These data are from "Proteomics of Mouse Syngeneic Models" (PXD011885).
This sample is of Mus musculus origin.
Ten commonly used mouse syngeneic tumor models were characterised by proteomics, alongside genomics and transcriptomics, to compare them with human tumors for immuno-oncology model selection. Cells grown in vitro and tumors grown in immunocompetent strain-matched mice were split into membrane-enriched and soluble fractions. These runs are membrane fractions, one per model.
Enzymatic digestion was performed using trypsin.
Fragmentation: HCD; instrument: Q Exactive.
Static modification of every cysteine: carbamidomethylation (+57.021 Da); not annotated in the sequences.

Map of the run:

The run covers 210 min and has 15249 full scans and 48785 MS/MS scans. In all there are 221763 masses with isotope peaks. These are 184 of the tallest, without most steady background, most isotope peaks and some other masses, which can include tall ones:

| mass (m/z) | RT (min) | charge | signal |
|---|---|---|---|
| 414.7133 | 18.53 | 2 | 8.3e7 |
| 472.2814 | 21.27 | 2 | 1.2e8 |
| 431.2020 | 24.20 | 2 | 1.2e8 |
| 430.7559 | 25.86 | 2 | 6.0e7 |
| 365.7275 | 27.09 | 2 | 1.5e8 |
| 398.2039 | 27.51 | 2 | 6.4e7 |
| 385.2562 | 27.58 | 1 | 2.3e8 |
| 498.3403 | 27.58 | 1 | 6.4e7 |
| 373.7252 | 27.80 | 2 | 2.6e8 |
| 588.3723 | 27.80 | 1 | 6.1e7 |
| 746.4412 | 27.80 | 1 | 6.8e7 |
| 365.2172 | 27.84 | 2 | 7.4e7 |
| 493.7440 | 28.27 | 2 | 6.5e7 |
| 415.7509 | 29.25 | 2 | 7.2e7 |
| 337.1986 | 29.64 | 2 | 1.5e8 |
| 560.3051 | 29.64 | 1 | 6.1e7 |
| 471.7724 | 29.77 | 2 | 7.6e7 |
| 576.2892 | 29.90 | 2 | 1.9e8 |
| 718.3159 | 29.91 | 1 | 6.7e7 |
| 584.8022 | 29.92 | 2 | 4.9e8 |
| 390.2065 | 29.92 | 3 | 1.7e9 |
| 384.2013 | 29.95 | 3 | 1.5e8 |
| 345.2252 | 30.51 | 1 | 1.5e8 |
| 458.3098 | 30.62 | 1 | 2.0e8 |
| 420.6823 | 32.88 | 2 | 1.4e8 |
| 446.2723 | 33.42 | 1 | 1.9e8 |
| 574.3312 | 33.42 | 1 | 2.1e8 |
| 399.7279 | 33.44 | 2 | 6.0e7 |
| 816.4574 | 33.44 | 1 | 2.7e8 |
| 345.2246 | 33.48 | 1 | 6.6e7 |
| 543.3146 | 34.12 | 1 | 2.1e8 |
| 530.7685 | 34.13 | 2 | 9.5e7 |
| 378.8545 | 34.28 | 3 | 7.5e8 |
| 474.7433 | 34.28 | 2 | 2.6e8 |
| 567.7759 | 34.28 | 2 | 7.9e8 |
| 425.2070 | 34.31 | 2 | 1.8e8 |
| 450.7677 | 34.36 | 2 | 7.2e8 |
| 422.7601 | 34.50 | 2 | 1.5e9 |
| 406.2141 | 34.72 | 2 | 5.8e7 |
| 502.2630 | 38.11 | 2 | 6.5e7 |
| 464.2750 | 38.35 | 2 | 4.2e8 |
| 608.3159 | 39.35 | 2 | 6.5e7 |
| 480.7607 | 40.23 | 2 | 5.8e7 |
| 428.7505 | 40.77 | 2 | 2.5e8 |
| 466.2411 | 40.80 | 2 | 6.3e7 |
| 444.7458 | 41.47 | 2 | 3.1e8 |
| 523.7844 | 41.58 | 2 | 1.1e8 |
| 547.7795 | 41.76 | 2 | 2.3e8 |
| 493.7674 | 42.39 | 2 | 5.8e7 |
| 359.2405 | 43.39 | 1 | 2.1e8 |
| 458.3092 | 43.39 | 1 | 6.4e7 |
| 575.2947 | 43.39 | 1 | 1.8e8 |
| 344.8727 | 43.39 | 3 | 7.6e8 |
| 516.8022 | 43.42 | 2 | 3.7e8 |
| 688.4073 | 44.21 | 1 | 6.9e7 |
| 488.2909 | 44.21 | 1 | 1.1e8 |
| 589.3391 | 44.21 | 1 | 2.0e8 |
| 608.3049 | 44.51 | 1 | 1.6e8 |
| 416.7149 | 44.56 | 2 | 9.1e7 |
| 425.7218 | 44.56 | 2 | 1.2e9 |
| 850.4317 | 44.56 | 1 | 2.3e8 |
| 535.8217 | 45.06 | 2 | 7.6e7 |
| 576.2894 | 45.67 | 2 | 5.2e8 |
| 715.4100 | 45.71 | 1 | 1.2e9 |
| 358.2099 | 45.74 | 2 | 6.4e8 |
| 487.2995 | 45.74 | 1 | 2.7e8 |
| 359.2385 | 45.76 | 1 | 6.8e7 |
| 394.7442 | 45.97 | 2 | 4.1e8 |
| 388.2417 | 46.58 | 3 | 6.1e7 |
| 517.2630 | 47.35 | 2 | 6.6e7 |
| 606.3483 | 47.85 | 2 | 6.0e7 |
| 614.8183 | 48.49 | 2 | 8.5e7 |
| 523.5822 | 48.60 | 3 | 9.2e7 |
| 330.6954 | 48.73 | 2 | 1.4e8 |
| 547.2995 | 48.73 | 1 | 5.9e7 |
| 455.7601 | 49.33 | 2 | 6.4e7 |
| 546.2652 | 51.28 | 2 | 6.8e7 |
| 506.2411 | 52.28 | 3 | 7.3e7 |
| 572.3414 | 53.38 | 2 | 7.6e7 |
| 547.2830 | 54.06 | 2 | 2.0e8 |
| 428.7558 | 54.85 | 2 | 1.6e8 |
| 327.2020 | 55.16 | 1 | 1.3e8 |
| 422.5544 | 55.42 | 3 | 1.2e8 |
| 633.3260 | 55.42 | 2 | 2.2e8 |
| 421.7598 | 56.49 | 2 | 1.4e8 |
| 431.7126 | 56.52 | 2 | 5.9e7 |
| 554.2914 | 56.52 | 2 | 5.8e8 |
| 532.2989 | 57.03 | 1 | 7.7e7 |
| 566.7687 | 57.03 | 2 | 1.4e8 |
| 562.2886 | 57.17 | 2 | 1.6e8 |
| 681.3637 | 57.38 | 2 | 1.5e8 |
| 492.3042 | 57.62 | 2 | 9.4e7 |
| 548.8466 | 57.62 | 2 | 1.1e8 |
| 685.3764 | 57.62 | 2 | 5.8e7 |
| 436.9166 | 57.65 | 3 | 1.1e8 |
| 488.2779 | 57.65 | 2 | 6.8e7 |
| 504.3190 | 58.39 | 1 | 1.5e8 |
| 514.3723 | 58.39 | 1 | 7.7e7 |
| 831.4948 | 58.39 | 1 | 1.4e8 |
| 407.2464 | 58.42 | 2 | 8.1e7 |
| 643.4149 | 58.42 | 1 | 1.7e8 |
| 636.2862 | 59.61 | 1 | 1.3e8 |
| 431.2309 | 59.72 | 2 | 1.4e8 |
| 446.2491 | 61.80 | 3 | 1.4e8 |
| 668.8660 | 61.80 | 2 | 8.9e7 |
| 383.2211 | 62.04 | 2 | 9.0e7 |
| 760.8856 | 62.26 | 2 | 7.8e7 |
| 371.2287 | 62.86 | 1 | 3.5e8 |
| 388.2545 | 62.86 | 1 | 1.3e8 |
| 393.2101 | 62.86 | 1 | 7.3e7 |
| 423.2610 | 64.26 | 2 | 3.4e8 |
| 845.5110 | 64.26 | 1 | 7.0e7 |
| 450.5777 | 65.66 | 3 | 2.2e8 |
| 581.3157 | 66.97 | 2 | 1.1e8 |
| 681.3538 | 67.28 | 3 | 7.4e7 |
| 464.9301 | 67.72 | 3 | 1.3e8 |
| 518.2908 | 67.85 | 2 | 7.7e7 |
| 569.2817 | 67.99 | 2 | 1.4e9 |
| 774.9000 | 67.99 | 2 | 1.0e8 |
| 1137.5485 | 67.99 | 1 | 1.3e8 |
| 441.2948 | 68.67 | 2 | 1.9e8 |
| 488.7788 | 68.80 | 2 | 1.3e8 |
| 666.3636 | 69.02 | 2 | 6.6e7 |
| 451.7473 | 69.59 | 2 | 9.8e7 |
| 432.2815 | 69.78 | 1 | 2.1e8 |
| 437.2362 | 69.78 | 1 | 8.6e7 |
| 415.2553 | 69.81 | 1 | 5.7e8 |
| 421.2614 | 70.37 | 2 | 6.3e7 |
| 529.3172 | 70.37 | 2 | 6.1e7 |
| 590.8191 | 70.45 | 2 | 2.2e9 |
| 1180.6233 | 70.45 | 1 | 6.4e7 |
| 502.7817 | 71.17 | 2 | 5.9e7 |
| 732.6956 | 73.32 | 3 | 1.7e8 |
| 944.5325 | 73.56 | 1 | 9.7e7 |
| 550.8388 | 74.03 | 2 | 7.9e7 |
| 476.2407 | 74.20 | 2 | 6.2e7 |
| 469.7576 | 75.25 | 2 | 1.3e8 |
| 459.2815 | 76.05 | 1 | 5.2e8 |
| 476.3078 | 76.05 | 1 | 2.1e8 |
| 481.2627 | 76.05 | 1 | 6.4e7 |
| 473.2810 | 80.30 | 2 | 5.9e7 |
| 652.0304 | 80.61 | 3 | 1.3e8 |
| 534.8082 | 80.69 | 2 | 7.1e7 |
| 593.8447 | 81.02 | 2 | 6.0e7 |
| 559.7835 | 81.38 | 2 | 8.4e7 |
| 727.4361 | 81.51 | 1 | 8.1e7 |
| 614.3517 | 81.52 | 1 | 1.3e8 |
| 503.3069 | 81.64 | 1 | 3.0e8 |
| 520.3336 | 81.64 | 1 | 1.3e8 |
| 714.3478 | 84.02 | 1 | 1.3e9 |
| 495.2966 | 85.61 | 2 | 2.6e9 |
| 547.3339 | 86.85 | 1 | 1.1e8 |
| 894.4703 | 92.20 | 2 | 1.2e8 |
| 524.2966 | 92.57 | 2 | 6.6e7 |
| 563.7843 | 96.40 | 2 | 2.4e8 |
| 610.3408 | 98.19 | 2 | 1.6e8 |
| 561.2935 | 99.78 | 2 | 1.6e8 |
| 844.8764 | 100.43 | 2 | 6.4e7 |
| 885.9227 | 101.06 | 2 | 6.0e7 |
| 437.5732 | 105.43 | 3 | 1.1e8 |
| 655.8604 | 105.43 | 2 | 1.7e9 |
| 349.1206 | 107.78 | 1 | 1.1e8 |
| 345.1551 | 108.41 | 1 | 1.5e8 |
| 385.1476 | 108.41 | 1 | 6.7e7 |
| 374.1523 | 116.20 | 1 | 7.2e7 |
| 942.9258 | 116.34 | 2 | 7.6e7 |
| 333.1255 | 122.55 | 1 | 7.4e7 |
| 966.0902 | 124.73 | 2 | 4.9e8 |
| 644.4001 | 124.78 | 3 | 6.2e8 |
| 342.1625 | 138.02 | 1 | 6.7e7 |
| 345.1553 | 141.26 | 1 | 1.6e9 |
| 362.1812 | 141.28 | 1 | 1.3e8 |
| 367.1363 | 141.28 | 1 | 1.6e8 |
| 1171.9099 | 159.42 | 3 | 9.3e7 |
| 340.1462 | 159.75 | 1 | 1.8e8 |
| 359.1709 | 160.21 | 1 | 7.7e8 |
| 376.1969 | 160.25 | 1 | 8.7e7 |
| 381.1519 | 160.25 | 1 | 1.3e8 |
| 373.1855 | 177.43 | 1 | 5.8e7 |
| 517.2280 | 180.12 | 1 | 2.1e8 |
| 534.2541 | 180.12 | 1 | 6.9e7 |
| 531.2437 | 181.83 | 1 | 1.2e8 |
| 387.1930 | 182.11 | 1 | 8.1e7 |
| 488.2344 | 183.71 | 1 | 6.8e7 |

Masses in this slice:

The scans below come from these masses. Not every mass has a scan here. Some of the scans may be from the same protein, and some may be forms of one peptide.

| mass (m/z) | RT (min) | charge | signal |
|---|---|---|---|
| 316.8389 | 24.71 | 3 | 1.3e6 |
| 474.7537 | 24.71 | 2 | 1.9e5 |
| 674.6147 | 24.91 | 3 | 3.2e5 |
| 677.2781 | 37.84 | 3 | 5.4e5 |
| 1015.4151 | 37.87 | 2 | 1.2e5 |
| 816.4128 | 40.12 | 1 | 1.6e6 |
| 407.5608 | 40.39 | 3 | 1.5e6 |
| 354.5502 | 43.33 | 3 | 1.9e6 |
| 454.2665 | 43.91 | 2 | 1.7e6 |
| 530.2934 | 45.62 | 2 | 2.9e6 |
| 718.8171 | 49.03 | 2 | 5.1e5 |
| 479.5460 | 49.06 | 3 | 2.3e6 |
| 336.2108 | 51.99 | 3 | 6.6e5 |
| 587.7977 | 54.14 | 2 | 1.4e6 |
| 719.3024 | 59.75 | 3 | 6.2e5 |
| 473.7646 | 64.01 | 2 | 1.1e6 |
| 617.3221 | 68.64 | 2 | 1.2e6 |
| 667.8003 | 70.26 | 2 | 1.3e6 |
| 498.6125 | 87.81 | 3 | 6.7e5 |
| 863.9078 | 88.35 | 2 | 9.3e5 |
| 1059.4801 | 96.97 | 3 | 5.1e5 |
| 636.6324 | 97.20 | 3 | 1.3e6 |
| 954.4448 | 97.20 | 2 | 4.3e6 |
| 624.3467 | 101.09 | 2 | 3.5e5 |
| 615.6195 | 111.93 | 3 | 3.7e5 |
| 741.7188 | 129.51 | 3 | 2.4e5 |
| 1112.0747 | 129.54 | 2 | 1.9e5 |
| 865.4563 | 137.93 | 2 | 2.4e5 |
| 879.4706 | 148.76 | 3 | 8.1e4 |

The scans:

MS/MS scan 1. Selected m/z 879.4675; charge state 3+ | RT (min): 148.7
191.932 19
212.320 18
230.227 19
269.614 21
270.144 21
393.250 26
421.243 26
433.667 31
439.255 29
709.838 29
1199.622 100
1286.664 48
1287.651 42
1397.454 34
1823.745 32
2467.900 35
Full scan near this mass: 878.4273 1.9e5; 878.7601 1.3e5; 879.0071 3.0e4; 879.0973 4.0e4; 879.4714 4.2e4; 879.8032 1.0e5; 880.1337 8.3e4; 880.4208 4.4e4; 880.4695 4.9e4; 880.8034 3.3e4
Suggested sequence: [-17.0265]-QITIIDSPCLIISPCNSPTALALR [60%]; alternatively other [40%]
Source protein: Guanine nucleotide-binding protein-like 3 (Gnl3, Q8CI11), if the peptide is right
Peaks accounted for: 270.144 internal-PTA; 421.243 b4-H2O; 439.255 b4; 1199.622 y11; 1286.664 y12

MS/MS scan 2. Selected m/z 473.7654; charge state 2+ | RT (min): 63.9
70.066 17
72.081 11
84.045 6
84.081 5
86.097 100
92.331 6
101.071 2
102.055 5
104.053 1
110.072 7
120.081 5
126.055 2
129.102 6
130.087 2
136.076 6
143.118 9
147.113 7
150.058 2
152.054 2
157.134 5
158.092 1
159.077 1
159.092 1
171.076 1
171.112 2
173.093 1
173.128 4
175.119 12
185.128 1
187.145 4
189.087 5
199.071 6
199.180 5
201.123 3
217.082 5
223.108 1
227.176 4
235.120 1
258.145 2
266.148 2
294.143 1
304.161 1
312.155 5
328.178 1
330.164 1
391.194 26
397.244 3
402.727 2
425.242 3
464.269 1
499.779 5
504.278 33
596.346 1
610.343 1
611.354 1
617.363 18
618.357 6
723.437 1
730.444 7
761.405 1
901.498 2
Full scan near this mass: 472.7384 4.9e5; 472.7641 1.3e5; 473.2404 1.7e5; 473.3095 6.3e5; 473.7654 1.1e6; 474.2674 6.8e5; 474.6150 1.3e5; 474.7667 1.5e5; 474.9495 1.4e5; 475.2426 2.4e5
Suggested sequence: ESLLLSER [99%]
Source protein: CD320 antigen (Cd320, Q9Z1P5)
Peaks accounted for: 84.045 imm(E-H2O); 86.097 imm(L/I); 102.055 a1; 158.092 y1-NH3; 173.128 internal-SL-CO; 175.119 y1; 189.087 a2; 199.071 b2-H2O; 199.180 internal-LL-CO; 201.123 internal-SL; 217.082 b2; 227.176 internal-LL; 304.161 y2; 312.155 b3-H2O; 330.164 b3; 391.194 y3; 425.242 b4-H2O; 504.278 y4; 617.363 y5; 730.444 y6

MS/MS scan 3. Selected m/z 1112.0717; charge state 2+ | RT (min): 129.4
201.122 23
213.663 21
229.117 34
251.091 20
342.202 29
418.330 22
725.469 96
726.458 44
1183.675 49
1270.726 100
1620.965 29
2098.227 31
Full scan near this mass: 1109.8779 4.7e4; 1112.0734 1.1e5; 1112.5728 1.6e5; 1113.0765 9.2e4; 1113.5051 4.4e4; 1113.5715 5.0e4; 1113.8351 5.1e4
Suggested sequence: DLIYDMTTSGSGSGLPLLVQR [90%]
Source protein: TGF-beta receptor type-1 (Tgfbr1, Q64729)
Peaks accounted for: 201.122 a2; 229.117 b2; 342.202 b3; 725.469 y6; 1183.675 y12; 1270.726 y13

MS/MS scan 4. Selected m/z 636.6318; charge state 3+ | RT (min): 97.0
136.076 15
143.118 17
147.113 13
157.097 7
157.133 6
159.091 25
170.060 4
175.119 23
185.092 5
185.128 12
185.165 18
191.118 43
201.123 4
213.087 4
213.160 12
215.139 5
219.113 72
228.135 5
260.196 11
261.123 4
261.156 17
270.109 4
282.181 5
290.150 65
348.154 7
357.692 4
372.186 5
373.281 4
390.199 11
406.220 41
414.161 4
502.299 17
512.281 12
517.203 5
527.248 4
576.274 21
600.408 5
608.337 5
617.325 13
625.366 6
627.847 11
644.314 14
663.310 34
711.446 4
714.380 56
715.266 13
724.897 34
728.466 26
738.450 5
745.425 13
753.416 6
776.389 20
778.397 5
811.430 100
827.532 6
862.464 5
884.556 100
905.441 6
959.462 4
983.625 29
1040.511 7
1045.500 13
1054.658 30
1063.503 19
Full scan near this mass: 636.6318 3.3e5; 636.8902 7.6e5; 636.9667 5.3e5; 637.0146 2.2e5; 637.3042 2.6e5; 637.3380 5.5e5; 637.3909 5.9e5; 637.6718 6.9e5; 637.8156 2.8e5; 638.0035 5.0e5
Suggested sequence: WNTDNTLGTEISWENK [99%]
Source protein: Non-selective voltage-gated ion channel VDAC3 (Vdac3, Q60931)
Peaks accounted for: 147.113 y1; 159.091 imm(W); 261.156 y2; 372.186 y3-H2O; 390.199 y3; 517.203 b4; 576.274 y4; 663.310 y5; 715.266 b6-NH3; 776.389 y6; 905.441 y7; 1045.500 y9-H2O; 1063.503 y9
Likely co-fragmented peptide: AFAVGVQQVLLK, charge 2, m/z 636.89; its peaks: 219.113 b2; 260.196 y2; 290.150 b3; 373.281 y3; 600.408 y5; 728.466 y6; 827.532 y7; 884.556 y8; 983.625 y9; 1054.658 y10

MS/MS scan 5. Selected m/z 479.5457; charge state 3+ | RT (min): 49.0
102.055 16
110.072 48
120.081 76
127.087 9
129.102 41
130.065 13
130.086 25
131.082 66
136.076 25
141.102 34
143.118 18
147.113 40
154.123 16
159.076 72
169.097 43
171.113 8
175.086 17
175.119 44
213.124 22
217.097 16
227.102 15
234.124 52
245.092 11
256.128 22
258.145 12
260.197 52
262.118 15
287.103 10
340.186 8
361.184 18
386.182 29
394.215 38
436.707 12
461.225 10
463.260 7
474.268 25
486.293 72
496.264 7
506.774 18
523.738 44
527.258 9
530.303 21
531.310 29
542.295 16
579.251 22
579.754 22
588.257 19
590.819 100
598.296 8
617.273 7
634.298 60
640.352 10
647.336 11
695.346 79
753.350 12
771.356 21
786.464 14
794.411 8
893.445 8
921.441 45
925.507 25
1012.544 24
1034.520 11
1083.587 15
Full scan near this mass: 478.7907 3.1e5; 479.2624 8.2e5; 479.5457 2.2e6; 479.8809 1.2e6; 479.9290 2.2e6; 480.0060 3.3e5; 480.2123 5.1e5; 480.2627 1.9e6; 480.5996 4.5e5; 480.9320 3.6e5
Suggested sequence: NFESSTHCLADR [99%]
Source protein: Cation-independent mannose-6-phosphate receptor (Igf2r, Q07113)
Peaks accounted for: 102.055 imm(E); 110.072 imm(H); 120.081 imm(F); 175.119 y1; 234.124 a2; 245.092 b2-NH3; 262.118 b2; 361.184 y3; 386.182 y6++; 436.707 y7++; 474.268 y4; 523.738 y9++; 579.251 y10-H2O++; 579.754 y10-H2O++ 13C; 588.257 y10++; 617.273 y5-NH3; 634.298 y5; 753.350 y6-H2O; 771.356 y6

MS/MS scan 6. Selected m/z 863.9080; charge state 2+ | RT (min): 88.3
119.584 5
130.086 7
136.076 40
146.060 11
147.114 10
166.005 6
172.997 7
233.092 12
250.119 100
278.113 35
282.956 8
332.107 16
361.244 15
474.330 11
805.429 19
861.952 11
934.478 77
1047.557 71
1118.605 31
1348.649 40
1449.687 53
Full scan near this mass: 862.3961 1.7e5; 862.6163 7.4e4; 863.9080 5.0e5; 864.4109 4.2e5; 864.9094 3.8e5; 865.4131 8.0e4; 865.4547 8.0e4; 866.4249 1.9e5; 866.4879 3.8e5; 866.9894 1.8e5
Suggested sequence: NYTDDAIETDDLTIK [99%]
Source protein: Proteasome subunit alpha type-7 (Psma7, Q9Z2U0)
Peaks accounted for: 130.086 y1-NH3; 136.076 imm(Y); 147.114 y1; 250.119 a2; 278.113 b2; 332.107 internal-TDD; 361.244 y3; 474.330 y4; 805.429 y7; 934.478 y8; 1047.557 y9; 1118.605 y10; 1348.649 y12; 1449.687 y13

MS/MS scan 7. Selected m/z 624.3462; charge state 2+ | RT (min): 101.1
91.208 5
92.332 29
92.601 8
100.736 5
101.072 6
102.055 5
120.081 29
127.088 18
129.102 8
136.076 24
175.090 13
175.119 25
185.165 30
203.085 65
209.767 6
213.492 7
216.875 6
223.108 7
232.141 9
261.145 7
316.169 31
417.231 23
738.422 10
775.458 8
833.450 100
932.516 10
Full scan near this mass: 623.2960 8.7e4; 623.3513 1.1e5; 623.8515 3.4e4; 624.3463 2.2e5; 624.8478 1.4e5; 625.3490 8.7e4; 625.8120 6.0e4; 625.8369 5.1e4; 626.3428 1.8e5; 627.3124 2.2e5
Suggested sequence: AMIVPAFETLR [90%]
Source protein: Xylosyl- and glucuronyltransferase LARGE1 (Large1, Q9Z1M7)
Peaks accounted for: 102.055 imm(E); 120.081 imm(F); 175.090 a2; 175.119 y1; 203.085 b2; 316.169 b3; 417.231 y7++; 833.450 y7; 932.516 y8

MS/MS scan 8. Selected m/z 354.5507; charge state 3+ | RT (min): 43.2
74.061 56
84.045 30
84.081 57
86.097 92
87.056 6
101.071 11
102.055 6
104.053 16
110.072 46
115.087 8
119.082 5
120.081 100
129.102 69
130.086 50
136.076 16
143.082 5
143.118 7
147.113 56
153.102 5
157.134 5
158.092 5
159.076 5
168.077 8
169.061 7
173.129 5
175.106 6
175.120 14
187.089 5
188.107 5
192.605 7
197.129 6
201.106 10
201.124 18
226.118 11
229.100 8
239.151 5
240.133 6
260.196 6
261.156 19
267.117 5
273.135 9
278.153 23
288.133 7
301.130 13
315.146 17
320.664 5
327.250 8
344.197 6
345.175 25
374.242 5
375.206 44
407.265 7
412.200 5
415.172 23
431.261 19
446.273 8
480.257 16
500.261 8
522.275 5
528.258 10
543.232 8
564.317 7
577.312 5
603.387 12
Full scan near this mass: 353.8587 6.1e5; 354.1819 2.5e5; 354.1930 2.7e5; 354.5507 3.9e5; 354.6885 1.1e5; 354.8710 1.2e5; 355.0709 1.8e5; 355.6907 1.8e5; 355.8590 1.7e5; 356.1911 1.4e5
Suggested sequence: TTQKPVFLK [70%]; alternatively SLNLNIFLK [5%]; alternatively other [25%]
Source protein: Cation-independent mannose-6-phosphate receptor (Igf2r, Q07113), if the peptide is right
Fragments explained for the leading candidate: 74.061 y1++; 84.045 imm(Q-NH3); 84.081 imm(K-NH3); 86.097 imm(L/I); 101.071 imm(Q); 120.081 imm(F); 129.102 y1-H2O; 130.086 y1-NH3; 147.113 y1; 175.106 a2; 260.196 y2; 344.197 internal-PVF; 407.265 y3; 603.387 y5

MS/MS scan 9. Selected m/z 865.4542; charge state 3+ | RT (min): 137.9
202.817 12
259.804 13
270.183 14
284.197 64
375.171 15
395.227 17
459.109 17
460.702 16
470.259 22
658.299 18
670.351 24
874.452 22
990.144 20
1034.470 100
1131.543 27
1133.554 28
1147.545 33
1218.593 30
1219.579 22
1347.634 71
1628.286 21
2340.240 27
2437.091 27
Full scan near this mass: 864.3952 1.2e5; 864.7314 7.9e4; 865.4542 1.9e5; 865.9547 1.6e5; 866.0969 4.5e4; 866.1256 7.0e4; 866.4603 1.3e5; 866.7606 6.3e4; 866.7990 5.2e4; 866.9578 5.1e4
Suggested sequence: unidentified

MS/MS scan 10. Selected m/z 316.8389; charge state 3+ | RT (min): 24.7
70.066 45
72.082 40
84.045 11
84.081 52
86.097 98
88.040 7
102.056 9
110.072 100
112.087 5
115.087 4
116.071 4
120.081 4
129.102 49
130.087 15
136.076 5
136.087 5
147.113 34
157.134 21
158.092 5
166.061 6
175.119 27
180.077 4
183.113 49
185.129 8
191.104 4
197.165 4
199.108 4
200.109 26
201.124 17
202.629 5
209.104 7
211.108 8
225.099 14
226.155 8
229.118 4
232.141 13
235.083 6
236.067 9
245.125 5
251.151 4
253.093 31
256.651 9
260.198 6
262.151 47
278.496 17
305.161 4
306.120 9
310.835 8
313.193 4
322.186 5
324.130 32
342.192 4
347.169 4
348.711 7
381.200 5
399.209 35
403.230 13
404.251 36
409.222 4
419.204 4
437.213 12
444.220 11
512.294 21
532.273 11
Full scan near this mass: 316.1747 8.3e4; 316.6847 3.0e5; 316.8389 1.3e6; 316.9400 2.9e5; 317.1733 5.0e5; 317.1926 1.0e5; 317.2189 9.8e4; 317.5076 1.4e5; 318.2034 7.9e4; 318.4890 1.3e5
Suggested sequence: DHAILHSR [99%]
Source protein: ADP-dependent glucokinase (Adpgk, Q8VDL4)
Peaks accounted for: 86.097 imm(L/I); 88.040 a1; 110.072 imm(H); 112.087 imm(R-NH3); 157.134 internal-AI-CO; 158.092 y1-NH3; 175.119 y1; 185.129 internal-AI; 191.104 y3-H2O++; 200.109 y3++; 209.104 internal-HA; 225.099 a2; 235.083 b2-H2O; 245.125 y2-NH3; 251.151 internal-LH; 253.093 b2; 256.651 y4++; 262.151 y2; 278.496 y7+++; 306.120 b3-H2O; 310.835 precursor-H2O+++; 313.193 y5++; 322.186 internal-HAI; 324.130 b3; 348.711 y6++; 381.200 y3-H2O; 399.209 y3; 409.222 a4; 419.204 b4-H2O; 437.213 b4; 512.294 y4

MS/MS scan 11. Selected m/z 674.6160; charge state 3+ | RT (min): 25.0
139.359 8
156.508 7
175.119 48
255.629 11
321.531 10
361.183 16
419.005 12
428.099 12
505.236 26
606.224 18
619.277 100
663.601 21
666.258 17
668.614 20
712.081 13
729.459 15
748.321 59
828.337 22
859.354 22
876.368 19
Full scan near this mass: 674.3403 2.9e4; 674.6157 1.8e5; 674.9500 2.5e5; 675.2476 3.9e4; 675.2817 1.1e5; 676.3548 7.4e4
Suggested sequence: QTEDKQDADDQENGSGER [90%]
Source protein: Guanine nucleotide-binding protein-like 3 (Gnl3, Q8CI11)
Peaks accounted for: 175.119 y1; 361.183 y3; 505.236 y5; 619.277 y6; 668.614 precursor-H2O+++; 748.321 y7; 828.337 b7-NH3; 859.354 y8-NH3

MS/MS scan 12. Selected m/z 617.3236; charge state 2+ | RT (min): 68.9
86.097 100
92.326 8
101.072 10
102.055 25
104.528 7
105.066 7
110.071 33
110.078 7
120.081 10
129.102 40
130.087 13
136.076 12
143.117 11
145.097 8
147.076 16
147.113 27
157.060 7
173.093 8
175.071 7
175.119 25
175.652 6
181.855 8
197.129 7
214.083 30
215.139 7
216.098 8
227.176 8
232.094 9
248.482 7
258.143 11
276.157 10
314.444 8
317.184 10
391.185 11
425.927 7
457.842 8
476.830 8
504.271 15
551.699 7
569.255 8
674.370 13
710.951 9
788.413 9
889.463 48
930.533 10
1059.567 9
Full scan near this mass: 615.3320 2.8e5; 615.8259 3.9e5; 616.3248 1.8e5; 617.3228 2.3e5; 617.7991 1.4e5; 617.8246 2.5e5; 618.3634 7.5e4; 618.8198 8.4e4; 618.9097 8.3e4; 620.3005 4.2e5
Suggested sequence: SSGLTNGILDEK [99%]
Source protein: Guanine nucleotide-binding protein-like 3 (Gnl3, Q8CI11)
Peaks accounted for: 86.097 imm(L/I); 102.055 imm(E); 129.102 y1-H2O; 130.087 y1-NH3; 147.076 a2; 147.113 y1; 157.060 b2-H2O; 175.071 b2; 197.129 internal-LT-H2O; 214.083 b3-H2O; 215.139 internal-LT; 216.098 internal-TN; 227.176 internal-IL; 232.094 b3; 258.143 y2-H2O; 276.157 y2; 391.185 y3; 504.271 y4; 674.370 y6; 788.413 y7; 889.463 y8; 1059.567 y10

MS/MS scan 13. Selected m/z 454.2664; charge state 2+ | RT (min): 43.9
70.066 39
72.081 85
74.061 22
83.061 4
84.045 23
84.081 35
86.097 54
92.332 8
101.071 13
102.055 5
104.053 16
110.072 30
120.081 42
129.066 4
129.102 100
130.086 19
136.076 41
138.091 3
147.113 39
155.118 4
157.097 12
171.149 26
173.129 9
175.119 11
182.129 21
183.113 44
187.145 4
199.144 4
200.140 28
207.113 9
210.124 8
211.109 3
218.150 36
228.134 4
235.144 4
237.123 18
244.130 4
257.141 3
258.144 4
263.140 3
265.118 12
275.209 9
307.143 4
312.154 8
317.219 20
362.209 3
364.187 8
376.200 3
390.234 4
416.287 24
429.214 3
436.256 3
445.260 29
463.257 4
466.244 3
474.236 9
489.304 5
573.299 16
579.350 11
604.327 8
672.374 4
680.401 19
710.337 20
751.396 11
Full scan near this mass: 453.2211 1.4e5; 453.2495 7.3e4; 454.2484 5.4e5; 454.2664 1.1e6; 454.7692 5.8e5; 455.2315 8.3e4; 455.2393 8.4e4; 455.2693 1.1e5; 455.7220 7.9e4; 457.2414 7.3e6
Suggested sequence: QVTYVVAK [99%]
Source protein: pre-rRNA 2'-O-ribose RNA methyltransferase FTSJ3 (Ftsj3, Q9DBE9)
Peaks accounted for: 72.081 imm(V); 74.061 imm(T); 84.045 imm(Q-NH3); 84.081 imm(K-NH3); 101.071 a1; 129.102 y1-H2O; 130.086 y1-NH3; 136.076 imm(Y); 147.113 y1; 200.140 a2; 210.124 b2-H2O; 211.109 b2-NH3; 218.150 y2; 228.134 b2; 312.154 b3-NH3; 317.219 y3; 362.209 internal-YVV; 364.187 internal-VTY; 390.234 y7++; 416.287 y4; 445.260 precursor-H2O++; 463.257 internal-VTYV; 474.236 b4-H2O; 573.299 b5-H2O; 579.350 y5; 672.374 b6-H2O; 680.401 y6

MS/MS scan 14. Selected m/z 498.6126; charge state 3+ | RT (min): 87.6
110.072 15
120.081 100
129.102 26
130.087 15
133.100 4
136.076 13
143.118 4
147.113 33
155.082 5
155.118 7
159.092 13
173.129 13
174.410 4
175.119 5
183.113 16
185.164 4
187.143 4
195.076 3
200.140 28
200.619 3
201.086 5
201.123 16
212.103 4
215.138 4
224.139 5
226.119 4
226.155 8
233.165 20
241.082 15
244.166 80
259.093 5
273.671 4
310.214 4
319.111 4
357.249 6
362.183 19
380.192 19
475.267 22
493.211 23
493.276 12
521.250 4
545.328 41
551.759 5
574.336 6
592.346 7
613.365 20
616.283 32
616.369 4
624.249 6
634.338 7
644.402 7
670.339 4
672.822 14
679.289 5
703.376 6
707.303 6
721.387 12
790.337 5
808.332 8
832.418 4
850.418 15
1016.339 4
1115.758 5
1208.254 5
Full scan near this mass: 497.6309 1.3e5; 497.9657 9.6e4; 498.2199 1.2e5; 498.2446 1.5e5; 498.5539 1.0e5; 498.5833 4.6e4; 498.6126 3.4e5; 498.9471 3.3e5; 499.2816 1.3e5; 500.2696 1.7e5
Suggested sequence: ELHLVEEVSTLPK [99%]
Source protein: PDZ domain-containing protein 8 (Pdzd8, B9EJ80)
Peaks accounted for: 110.072 imm(H); 129.102 y1-H2O; 130.087 y1-NH3; 147.113 y1; 215.138 a2; 226.155 y2-H2O; 244.166 y2; 357.249 y3; 362.183 b3-H2O; 380.192 b3; 475.267 b4-H2O; 493.276 b4; 545.328 y5; 574.336 b5-H2O; 592.346 b5; 644.402 y6; 703.376 b6-H2O; 721.387 b6; 832.418 b7-H2O

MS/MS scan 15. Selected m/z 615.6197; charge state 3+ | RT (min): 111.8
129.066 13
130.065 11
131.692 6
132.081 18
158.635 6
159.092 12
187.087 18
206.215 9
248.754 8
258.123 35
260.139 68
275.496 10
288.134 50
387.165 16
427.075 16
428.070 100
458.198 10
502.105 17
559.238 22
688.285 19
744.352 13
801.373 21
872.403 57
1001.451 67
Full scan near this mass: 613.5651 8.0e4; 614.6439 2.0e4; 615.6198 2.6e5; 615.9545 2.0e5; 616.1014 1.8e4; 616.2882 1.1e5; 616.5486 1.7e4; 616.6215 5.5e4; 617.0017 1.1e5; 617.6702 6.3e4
Suggested sequence: TWAWEAVEALESHCR [90%]
Source protein: Mannosyl-oligosaccharide 1,2-alpha-mannosidase IA (Man1a1, P45700)
Peaks accounted for: 159.092 imm(W); 258.123 internal-WA; 260.139 a2; 288.134 b2; 387.165 internal-AWE; 559.238 y4; 688.285 y5; 801.373 y6; 872.403 y7; 1001.451 y8

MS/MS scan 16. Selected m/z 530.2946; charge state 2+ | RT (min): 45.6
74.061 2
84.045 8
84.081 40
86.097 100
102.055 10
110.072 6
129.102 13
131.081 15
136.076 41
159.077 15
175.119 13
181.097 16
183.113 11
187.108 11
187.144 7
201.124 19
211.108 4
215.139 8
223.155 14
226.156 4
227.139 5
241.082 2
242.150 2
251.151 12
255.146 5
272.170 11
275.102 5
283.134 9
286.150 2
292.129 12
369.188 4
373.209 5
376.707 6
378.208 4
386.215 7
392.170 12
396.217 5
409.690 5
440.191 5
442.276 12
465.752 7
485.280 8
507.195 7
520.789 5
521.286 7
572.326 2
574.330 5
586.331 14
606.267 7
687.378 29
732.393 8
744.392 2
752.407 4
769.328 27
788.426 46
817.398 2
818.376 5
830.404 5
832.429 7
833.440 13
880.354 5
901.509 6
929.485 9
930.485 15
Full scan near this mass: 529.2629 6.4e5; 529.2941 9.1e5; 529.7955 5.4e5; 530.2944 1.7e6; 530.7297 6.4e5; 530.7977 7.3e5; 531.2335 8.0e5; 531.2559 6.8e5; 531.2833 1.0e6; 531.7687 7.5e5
Suggested sequence: SAITTTVNPR [99%]
Source protein: Integrin beta-7 (Itgb7, P26011)
Peaks accounted for: 74.061 imm(T); 86.097 imm(L/I); 131.081 a2; 159.077 b2; 175.119 y1; 255.146 y2-NH3; 272.170 y2; 369.188 y3-NH3; 373.209 b4; 386.215 y3; 485.280 y4; 521.286 precursor-H2O++; 586.331 y5; 687.378 y6; 901.509 y8

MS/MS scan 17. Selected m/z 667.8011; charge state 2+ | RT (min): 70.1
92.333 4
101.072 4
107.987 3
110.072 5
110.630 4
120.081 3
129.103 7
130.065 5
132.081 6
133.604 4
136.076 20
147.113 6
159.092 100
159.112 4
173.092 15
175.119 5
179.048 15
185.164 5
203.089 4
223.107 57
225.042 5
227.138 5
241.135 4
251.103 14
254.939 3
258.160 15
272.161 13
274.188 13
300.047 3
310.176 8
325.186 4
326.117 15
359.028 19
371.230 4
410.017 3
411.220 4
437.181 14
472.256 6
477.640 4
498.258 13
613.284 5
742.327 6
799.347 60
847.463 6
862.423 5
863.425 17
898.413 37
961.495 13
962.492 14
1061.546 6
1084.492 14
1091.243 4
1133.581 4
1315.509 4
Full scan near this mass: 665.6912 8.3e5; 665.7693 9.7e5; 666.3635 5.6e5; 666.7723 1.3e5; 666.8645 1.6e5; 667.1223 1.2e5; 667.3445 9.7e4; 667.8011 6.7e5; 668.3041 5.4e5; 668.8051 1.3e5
Suggested sequence: SYWVGEDSTYK [99%]
Source protein: Large ribosomal subunit protein eL15 (Rpl15, Q9CZM2)
Peaks accounted for: 129.103 y1-H2O; 136.076 imm(Y); 147.113 y1; 159.092 imm(W); 223.107 a2; 251.103 b2; 310.176 y2; 411.220 y3; 437.181 b3; 498.258 y4; 613.284 y5; 742.327 y6; 799.347 y7; 898.413 y8; 1084.492 y9

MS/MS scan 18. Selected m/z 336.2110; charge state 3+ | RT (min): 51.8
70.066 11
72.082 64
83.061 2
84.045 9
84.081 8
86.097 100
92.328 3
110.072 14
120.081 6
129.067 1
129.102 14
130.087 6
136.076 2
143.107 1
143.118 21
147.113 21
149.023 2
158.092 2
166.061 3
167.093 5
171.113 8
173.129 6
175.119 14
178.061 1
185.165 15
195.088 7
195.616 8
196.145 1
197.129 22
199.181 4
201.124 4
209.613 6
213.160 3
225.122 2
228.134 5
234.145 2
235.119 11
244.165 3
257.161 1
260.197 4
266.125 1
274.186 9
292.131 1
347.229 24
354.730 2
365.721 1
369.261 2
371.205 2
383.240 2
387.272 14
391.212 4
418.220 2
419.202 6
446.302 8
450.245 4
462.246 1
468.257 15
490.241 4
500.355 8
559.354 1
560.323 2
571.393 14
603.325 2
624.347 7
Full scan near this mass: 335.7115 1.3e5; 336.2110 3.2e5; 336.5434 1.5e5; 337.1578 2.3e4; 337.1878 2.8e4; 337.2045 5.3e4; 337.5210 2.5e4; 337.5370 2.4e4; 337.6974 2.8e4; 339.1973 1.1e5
Suggested sequence: QLGHALLVR [99%]
Source protein: Integrin beta-7 (Itgb7, P26011)
Peaks accounted for: 72.082 imm(V); 84.045 imm(Q-NH3); 86.097 imm(L/I); 110.072 imm(H); 143.118 internal-LG-CO; 158.092 y1-NH3; 167.093 internal-GH-CO; 171.113 internal-LG; 175.119 y1; 185.165 internal-LV-CO; 195.088 internal-GH; 209.613 b4-H2O++; 213.160 internal-LV; 225.122 b2-NH3; 257.161 y2-NH3; 266.125 internal-GHA; 274.186 y2; 354.730 y6++; 369.261 y3-H2O; 383.240 y7++; 387.272 y3; 418.220 b4-H2O; 419.202 b4-NH3; 490.241 b5-NH3; 500.355 y4; 571.393 y5; 603.325 b6-NH3

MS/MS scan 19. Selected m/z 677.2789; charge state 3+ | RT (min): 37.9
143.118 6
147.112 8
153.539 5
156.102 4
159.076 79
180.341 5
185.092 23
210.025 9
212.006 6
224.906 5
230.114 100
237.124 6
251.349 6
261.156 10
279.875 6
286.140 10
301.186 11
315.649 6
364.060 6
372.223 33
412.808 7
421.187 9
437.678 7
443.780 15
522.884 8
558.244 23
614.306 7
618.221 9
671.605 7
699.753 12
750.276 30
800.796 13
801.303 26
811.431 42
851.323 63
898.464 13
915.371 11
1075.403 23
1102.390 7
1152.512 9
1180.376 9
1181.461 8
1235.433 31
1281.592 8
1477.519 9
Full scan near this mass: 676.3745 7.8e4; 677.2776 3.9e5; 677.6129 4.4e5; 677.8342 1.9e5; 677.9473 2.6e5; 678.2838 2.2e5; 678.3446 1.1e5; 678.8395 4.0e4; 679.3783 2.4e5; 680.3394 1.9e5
Suggested sequence: TGAVTTTYCCNQDHCNK [99%]
Source protein: TGF-beta receptor type-1 (Tgfbr1, Q64729)
Peaks accounted for: 147.112 y1; 159.076 b2; 230.114 b3; 261.156 y2; 421.187 y3; 558.244 y4; 618.221 y9++; 671.605 precursor-NH3+++; 699.753 y10++; 750.276 y11++; 800.796 y12++; 851.323 y13++; 915.371 y7; 1075.403 y8; 1235.433 y9

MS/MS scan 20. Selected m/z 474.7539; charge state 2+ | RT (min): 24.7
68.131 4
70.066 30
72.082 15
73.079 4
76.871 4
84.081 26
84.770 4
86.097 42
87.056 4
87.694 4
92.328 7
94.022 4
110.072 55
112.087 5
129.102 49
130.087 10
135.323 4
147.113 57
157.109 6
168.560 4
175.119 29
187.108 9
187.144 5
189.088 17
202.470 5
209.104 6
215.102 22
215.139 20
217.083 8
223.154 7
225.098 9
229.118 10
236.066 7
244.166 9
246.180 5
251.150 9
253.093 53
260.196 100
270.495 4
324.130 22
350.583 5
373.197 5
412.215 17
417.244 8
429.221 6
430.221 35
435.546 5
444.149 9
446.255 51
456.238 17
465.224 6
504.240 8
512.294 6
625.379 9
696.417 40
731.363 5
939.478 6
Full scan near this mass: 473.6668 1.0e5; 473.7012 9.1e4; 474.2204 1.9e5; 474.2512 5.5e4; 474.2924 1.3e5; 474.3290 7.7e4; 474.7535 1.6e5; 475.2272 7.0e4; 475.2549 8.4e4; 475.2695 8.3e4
The same neutral mass as scan 10, at another charge and at about the same time. The peaks in common include that scan's b2, b3, y1 and y4.
Suggested sequence: DHAILHSR [98%]
Source protein: ADP-dependent glucokinase (Adpgk, Q8VDL4)
Peaks accounted for: 86.097 imm(L/I); 110.072 imm(H); 112.087 imm(R-NH3); 157.109 y1-H2O; 175.119 y1; 225.098 a2; 253.093 b2; 324.130 b3; 417.244 y7++; 512.294 y4; 625.379 y5; 696.417 y6

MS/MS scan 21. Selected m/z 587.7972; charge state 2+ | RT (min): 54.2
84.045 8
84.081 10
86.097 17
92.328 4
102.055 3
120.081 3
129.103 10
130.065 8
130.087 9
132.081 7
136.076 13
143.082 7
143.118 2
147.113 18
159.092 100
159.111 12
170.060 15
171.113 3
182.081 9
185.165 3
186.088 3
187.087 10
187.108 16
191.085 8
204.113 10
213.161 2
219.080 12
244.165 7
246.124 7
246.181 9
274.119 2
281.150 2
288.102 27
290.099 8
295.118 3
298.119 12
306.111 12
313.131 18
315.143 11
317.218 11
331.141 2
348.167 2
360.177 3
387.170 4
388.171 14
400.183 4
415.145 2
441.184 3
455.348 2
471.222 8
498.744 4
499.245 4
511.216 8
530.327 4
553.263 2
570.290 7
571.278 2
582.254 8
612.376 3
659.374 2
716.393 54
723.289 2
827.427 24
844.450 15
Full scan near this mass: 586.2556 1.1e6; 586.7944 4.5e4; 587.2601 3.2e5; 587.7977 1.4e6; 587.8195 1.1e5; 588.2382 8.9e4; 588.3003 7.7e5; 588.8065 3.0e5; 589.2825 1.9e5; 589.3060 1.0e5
Suggested sequence: GSWQGENVAVK [99%]
Source protein: Activin receptor type-1 (Acvr1, P37172)
Peaks accounted for: 84.045 imm(E-H2O); 84.081 imm(K-NH3); 102.055 imm(E); 129.103 y1-H2O; 130.087 y1-NH3; 143.118 internal-VA-CO; 147.113 y1; 159.092 imm(W); 171.113 internal-VA; 186.088 internal-QG; 246.124 internal-SW-CO; 246.181 y2; 274.119 internal-SW; 313.131 b3-H2O; 315.143 internal-WQ; 317.218 y3; 331.141 b3; 400.183 internal-GENV; 441.184 b4-H2O; 530.327 y5; 659.374 y6; 716.393 y7; 827.427 y8-NH3; 844.450 y8

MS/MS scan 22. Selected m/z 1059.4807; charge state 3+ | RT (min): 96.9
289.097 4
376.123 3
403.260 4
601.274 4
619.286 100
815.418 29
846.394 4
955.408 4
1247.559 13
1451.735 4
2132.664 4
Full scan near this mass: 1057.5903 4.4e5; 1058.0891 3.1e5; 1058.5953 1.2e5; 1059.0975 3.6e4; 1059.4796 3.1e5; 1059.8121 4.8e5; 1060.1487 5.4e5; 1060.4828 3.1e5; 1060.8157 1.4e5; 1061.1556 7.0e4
Suggested sequence: ITSSGEAAEWEDPDLSLQGSCQPVPSCQK [60%]; alternatively other [40%]
Source protein: Integrin beta-7 (Itgb7, P26011), if the peptide is right
Peaks accounted for: 289.097 internal-CQ; 601.274 y5-H2O; 619.286 y5; 815.418 y7; 846.394 b9; 1247.559 y11

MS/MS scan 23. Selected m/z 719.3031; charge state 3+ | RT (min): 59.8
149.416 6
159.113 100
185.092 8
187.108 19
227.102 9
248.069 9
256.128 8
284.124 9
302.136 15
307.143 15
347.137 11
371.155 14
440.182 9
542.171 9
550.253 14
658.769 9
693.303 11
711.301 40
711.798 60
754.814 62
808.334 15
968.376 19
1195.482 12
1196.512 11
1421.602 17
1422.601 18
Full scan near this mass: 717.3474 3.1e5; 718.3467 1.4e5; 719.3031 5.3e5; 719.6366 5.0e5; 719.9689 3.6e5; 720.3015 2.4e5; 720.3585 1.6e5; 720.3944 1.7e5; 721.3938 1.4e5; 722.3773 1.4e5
Suggested sequence: SVDSCVSPEGGLCSGHGYCK [90%]
Source protein: Integrin beta-7 (Itgb7, P26011)
Peaks accounted for: 159.113 a2; 185.092 internal-SP; 187.108 b2; 227.102 internal-PE; 248.069 internal-SC; 284.124 b3-H2O; 302.136 b3; 307.143 y2; 347.137 internal-SCV; 371.155 b4-H2O; 711.301 y13++; 711.798 y13++ 13C; 754.814 y14++; 808.334 y7; 968.376 y8; 1195.482 y11; 1421.602 y13; 1422.601 y13 13C

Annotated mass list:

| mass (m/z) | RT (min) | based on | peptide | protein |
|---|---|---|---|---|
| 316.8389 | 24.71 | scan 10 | DHAILHSR | Adpgk |
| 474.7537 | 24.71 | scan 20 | DHAILHSR | Adpgk |
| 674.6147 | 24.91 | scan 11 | QTEDKQDADDQENGSGER | Gnl3 |
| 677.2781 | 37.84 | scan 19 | TGAVTTTYCCNQDHCNK | Tgfbr1 |
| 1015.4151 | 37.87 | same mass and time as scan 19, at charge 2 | TGAVTTTYCCNQDHCNK | Tgfbr1 |
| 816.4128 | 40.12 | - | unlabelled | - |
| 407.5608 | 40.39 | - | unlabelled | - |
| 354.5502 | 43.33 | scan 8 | TTQKPVFLK (uncertain) | Igf2r, if the peptide is right |
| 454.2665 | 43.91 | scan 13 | QVTYVVAK | Ftsj3 |
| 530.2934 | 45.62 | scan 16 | SAITTTVNPR | Itgb7 |
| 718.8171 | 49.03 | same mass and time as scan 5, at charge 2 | NFESSTHCLADR | Igf2r |
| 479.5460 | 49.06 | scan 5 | NFESSTHCLADR | Igf2r |
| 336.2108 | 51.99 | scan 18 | QLGHALLVR | Itgb7 |
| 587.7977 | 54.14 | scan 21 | GSWQGENVAVK | Acvr1 |
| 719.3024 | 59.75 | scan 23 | SVDSCVSPEGGLCSGHGYCK | Itgb7 |
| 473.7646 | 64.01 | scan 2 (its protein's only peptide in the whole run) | ESLLLSER | Cd320 (rests on one peptide) |
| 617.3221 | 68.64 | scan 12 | SSGLTNGILDEK | Gnl3 |
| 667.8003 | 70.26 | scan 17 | SYWVGEDSTYK | Rpl15 |
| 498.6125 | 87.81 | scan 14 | ELHLVEEVSTLPK | Pdzd8 |
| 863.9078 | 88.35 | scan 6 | NYTDDAIETDDLTIK | Psma7 |
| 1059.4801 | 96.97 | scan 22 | ITSSGEAAEWEDPDLSLQGSCQPVPSCQK (uncertain) | Itgb7, if the peptide is right |
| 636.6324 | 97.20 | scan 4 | WNTDNTLGTEISWENK | Vdac3 |
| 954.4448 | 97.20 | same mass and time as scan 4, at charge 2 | WNTDNTLGTEISWENK | Vdac3 |
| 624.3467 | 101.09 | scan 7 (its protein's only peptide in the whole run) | AMIVPAFETLR | Large1 (rests on one peptide) |
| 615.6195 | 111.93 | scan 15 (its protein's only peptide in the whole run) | TWAWEAVEALESHCR | Man1a1 (rests on one peptide) |
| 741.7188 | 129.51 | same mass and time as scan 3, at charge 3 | DLIYDMTTSGSGSGLPLLVQR | Tgfbr1 |
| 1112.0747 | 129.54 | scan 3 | DLIYDMTTSGSGSGLPLLVQR | Tgfbr1 |
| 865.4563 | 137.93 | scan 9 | unlabelled | - |
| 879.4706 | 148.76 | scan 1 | [-17.0265]-QITIIDSPCLIISPCNSPTALALR (uncertain) | Gnl3, if the peptide is right |

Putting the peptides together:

- Scans 3 and 19: 2 peptides of TGF-beta receptor type-1 (Tgfbr1, Q64729). These scans cover residues 88-104 and 179-199 of its 503 residues.
- Scans 11 and 12: 2 peptides of Guanine nucleotide-binding protein-like 3 (Gnl3, Q8CI11). These scans cover residues 451-462 and 471-488 of its 538 residues. Scan 1 may belong here too.
- Scans 16, 18 and 23: 3 peptides of Integrin beta-7 (Itgb7, P26011). These scans cover residues 173-181, 601-620 and 779-788 of its 806 residues. Scan 22 may belong here too.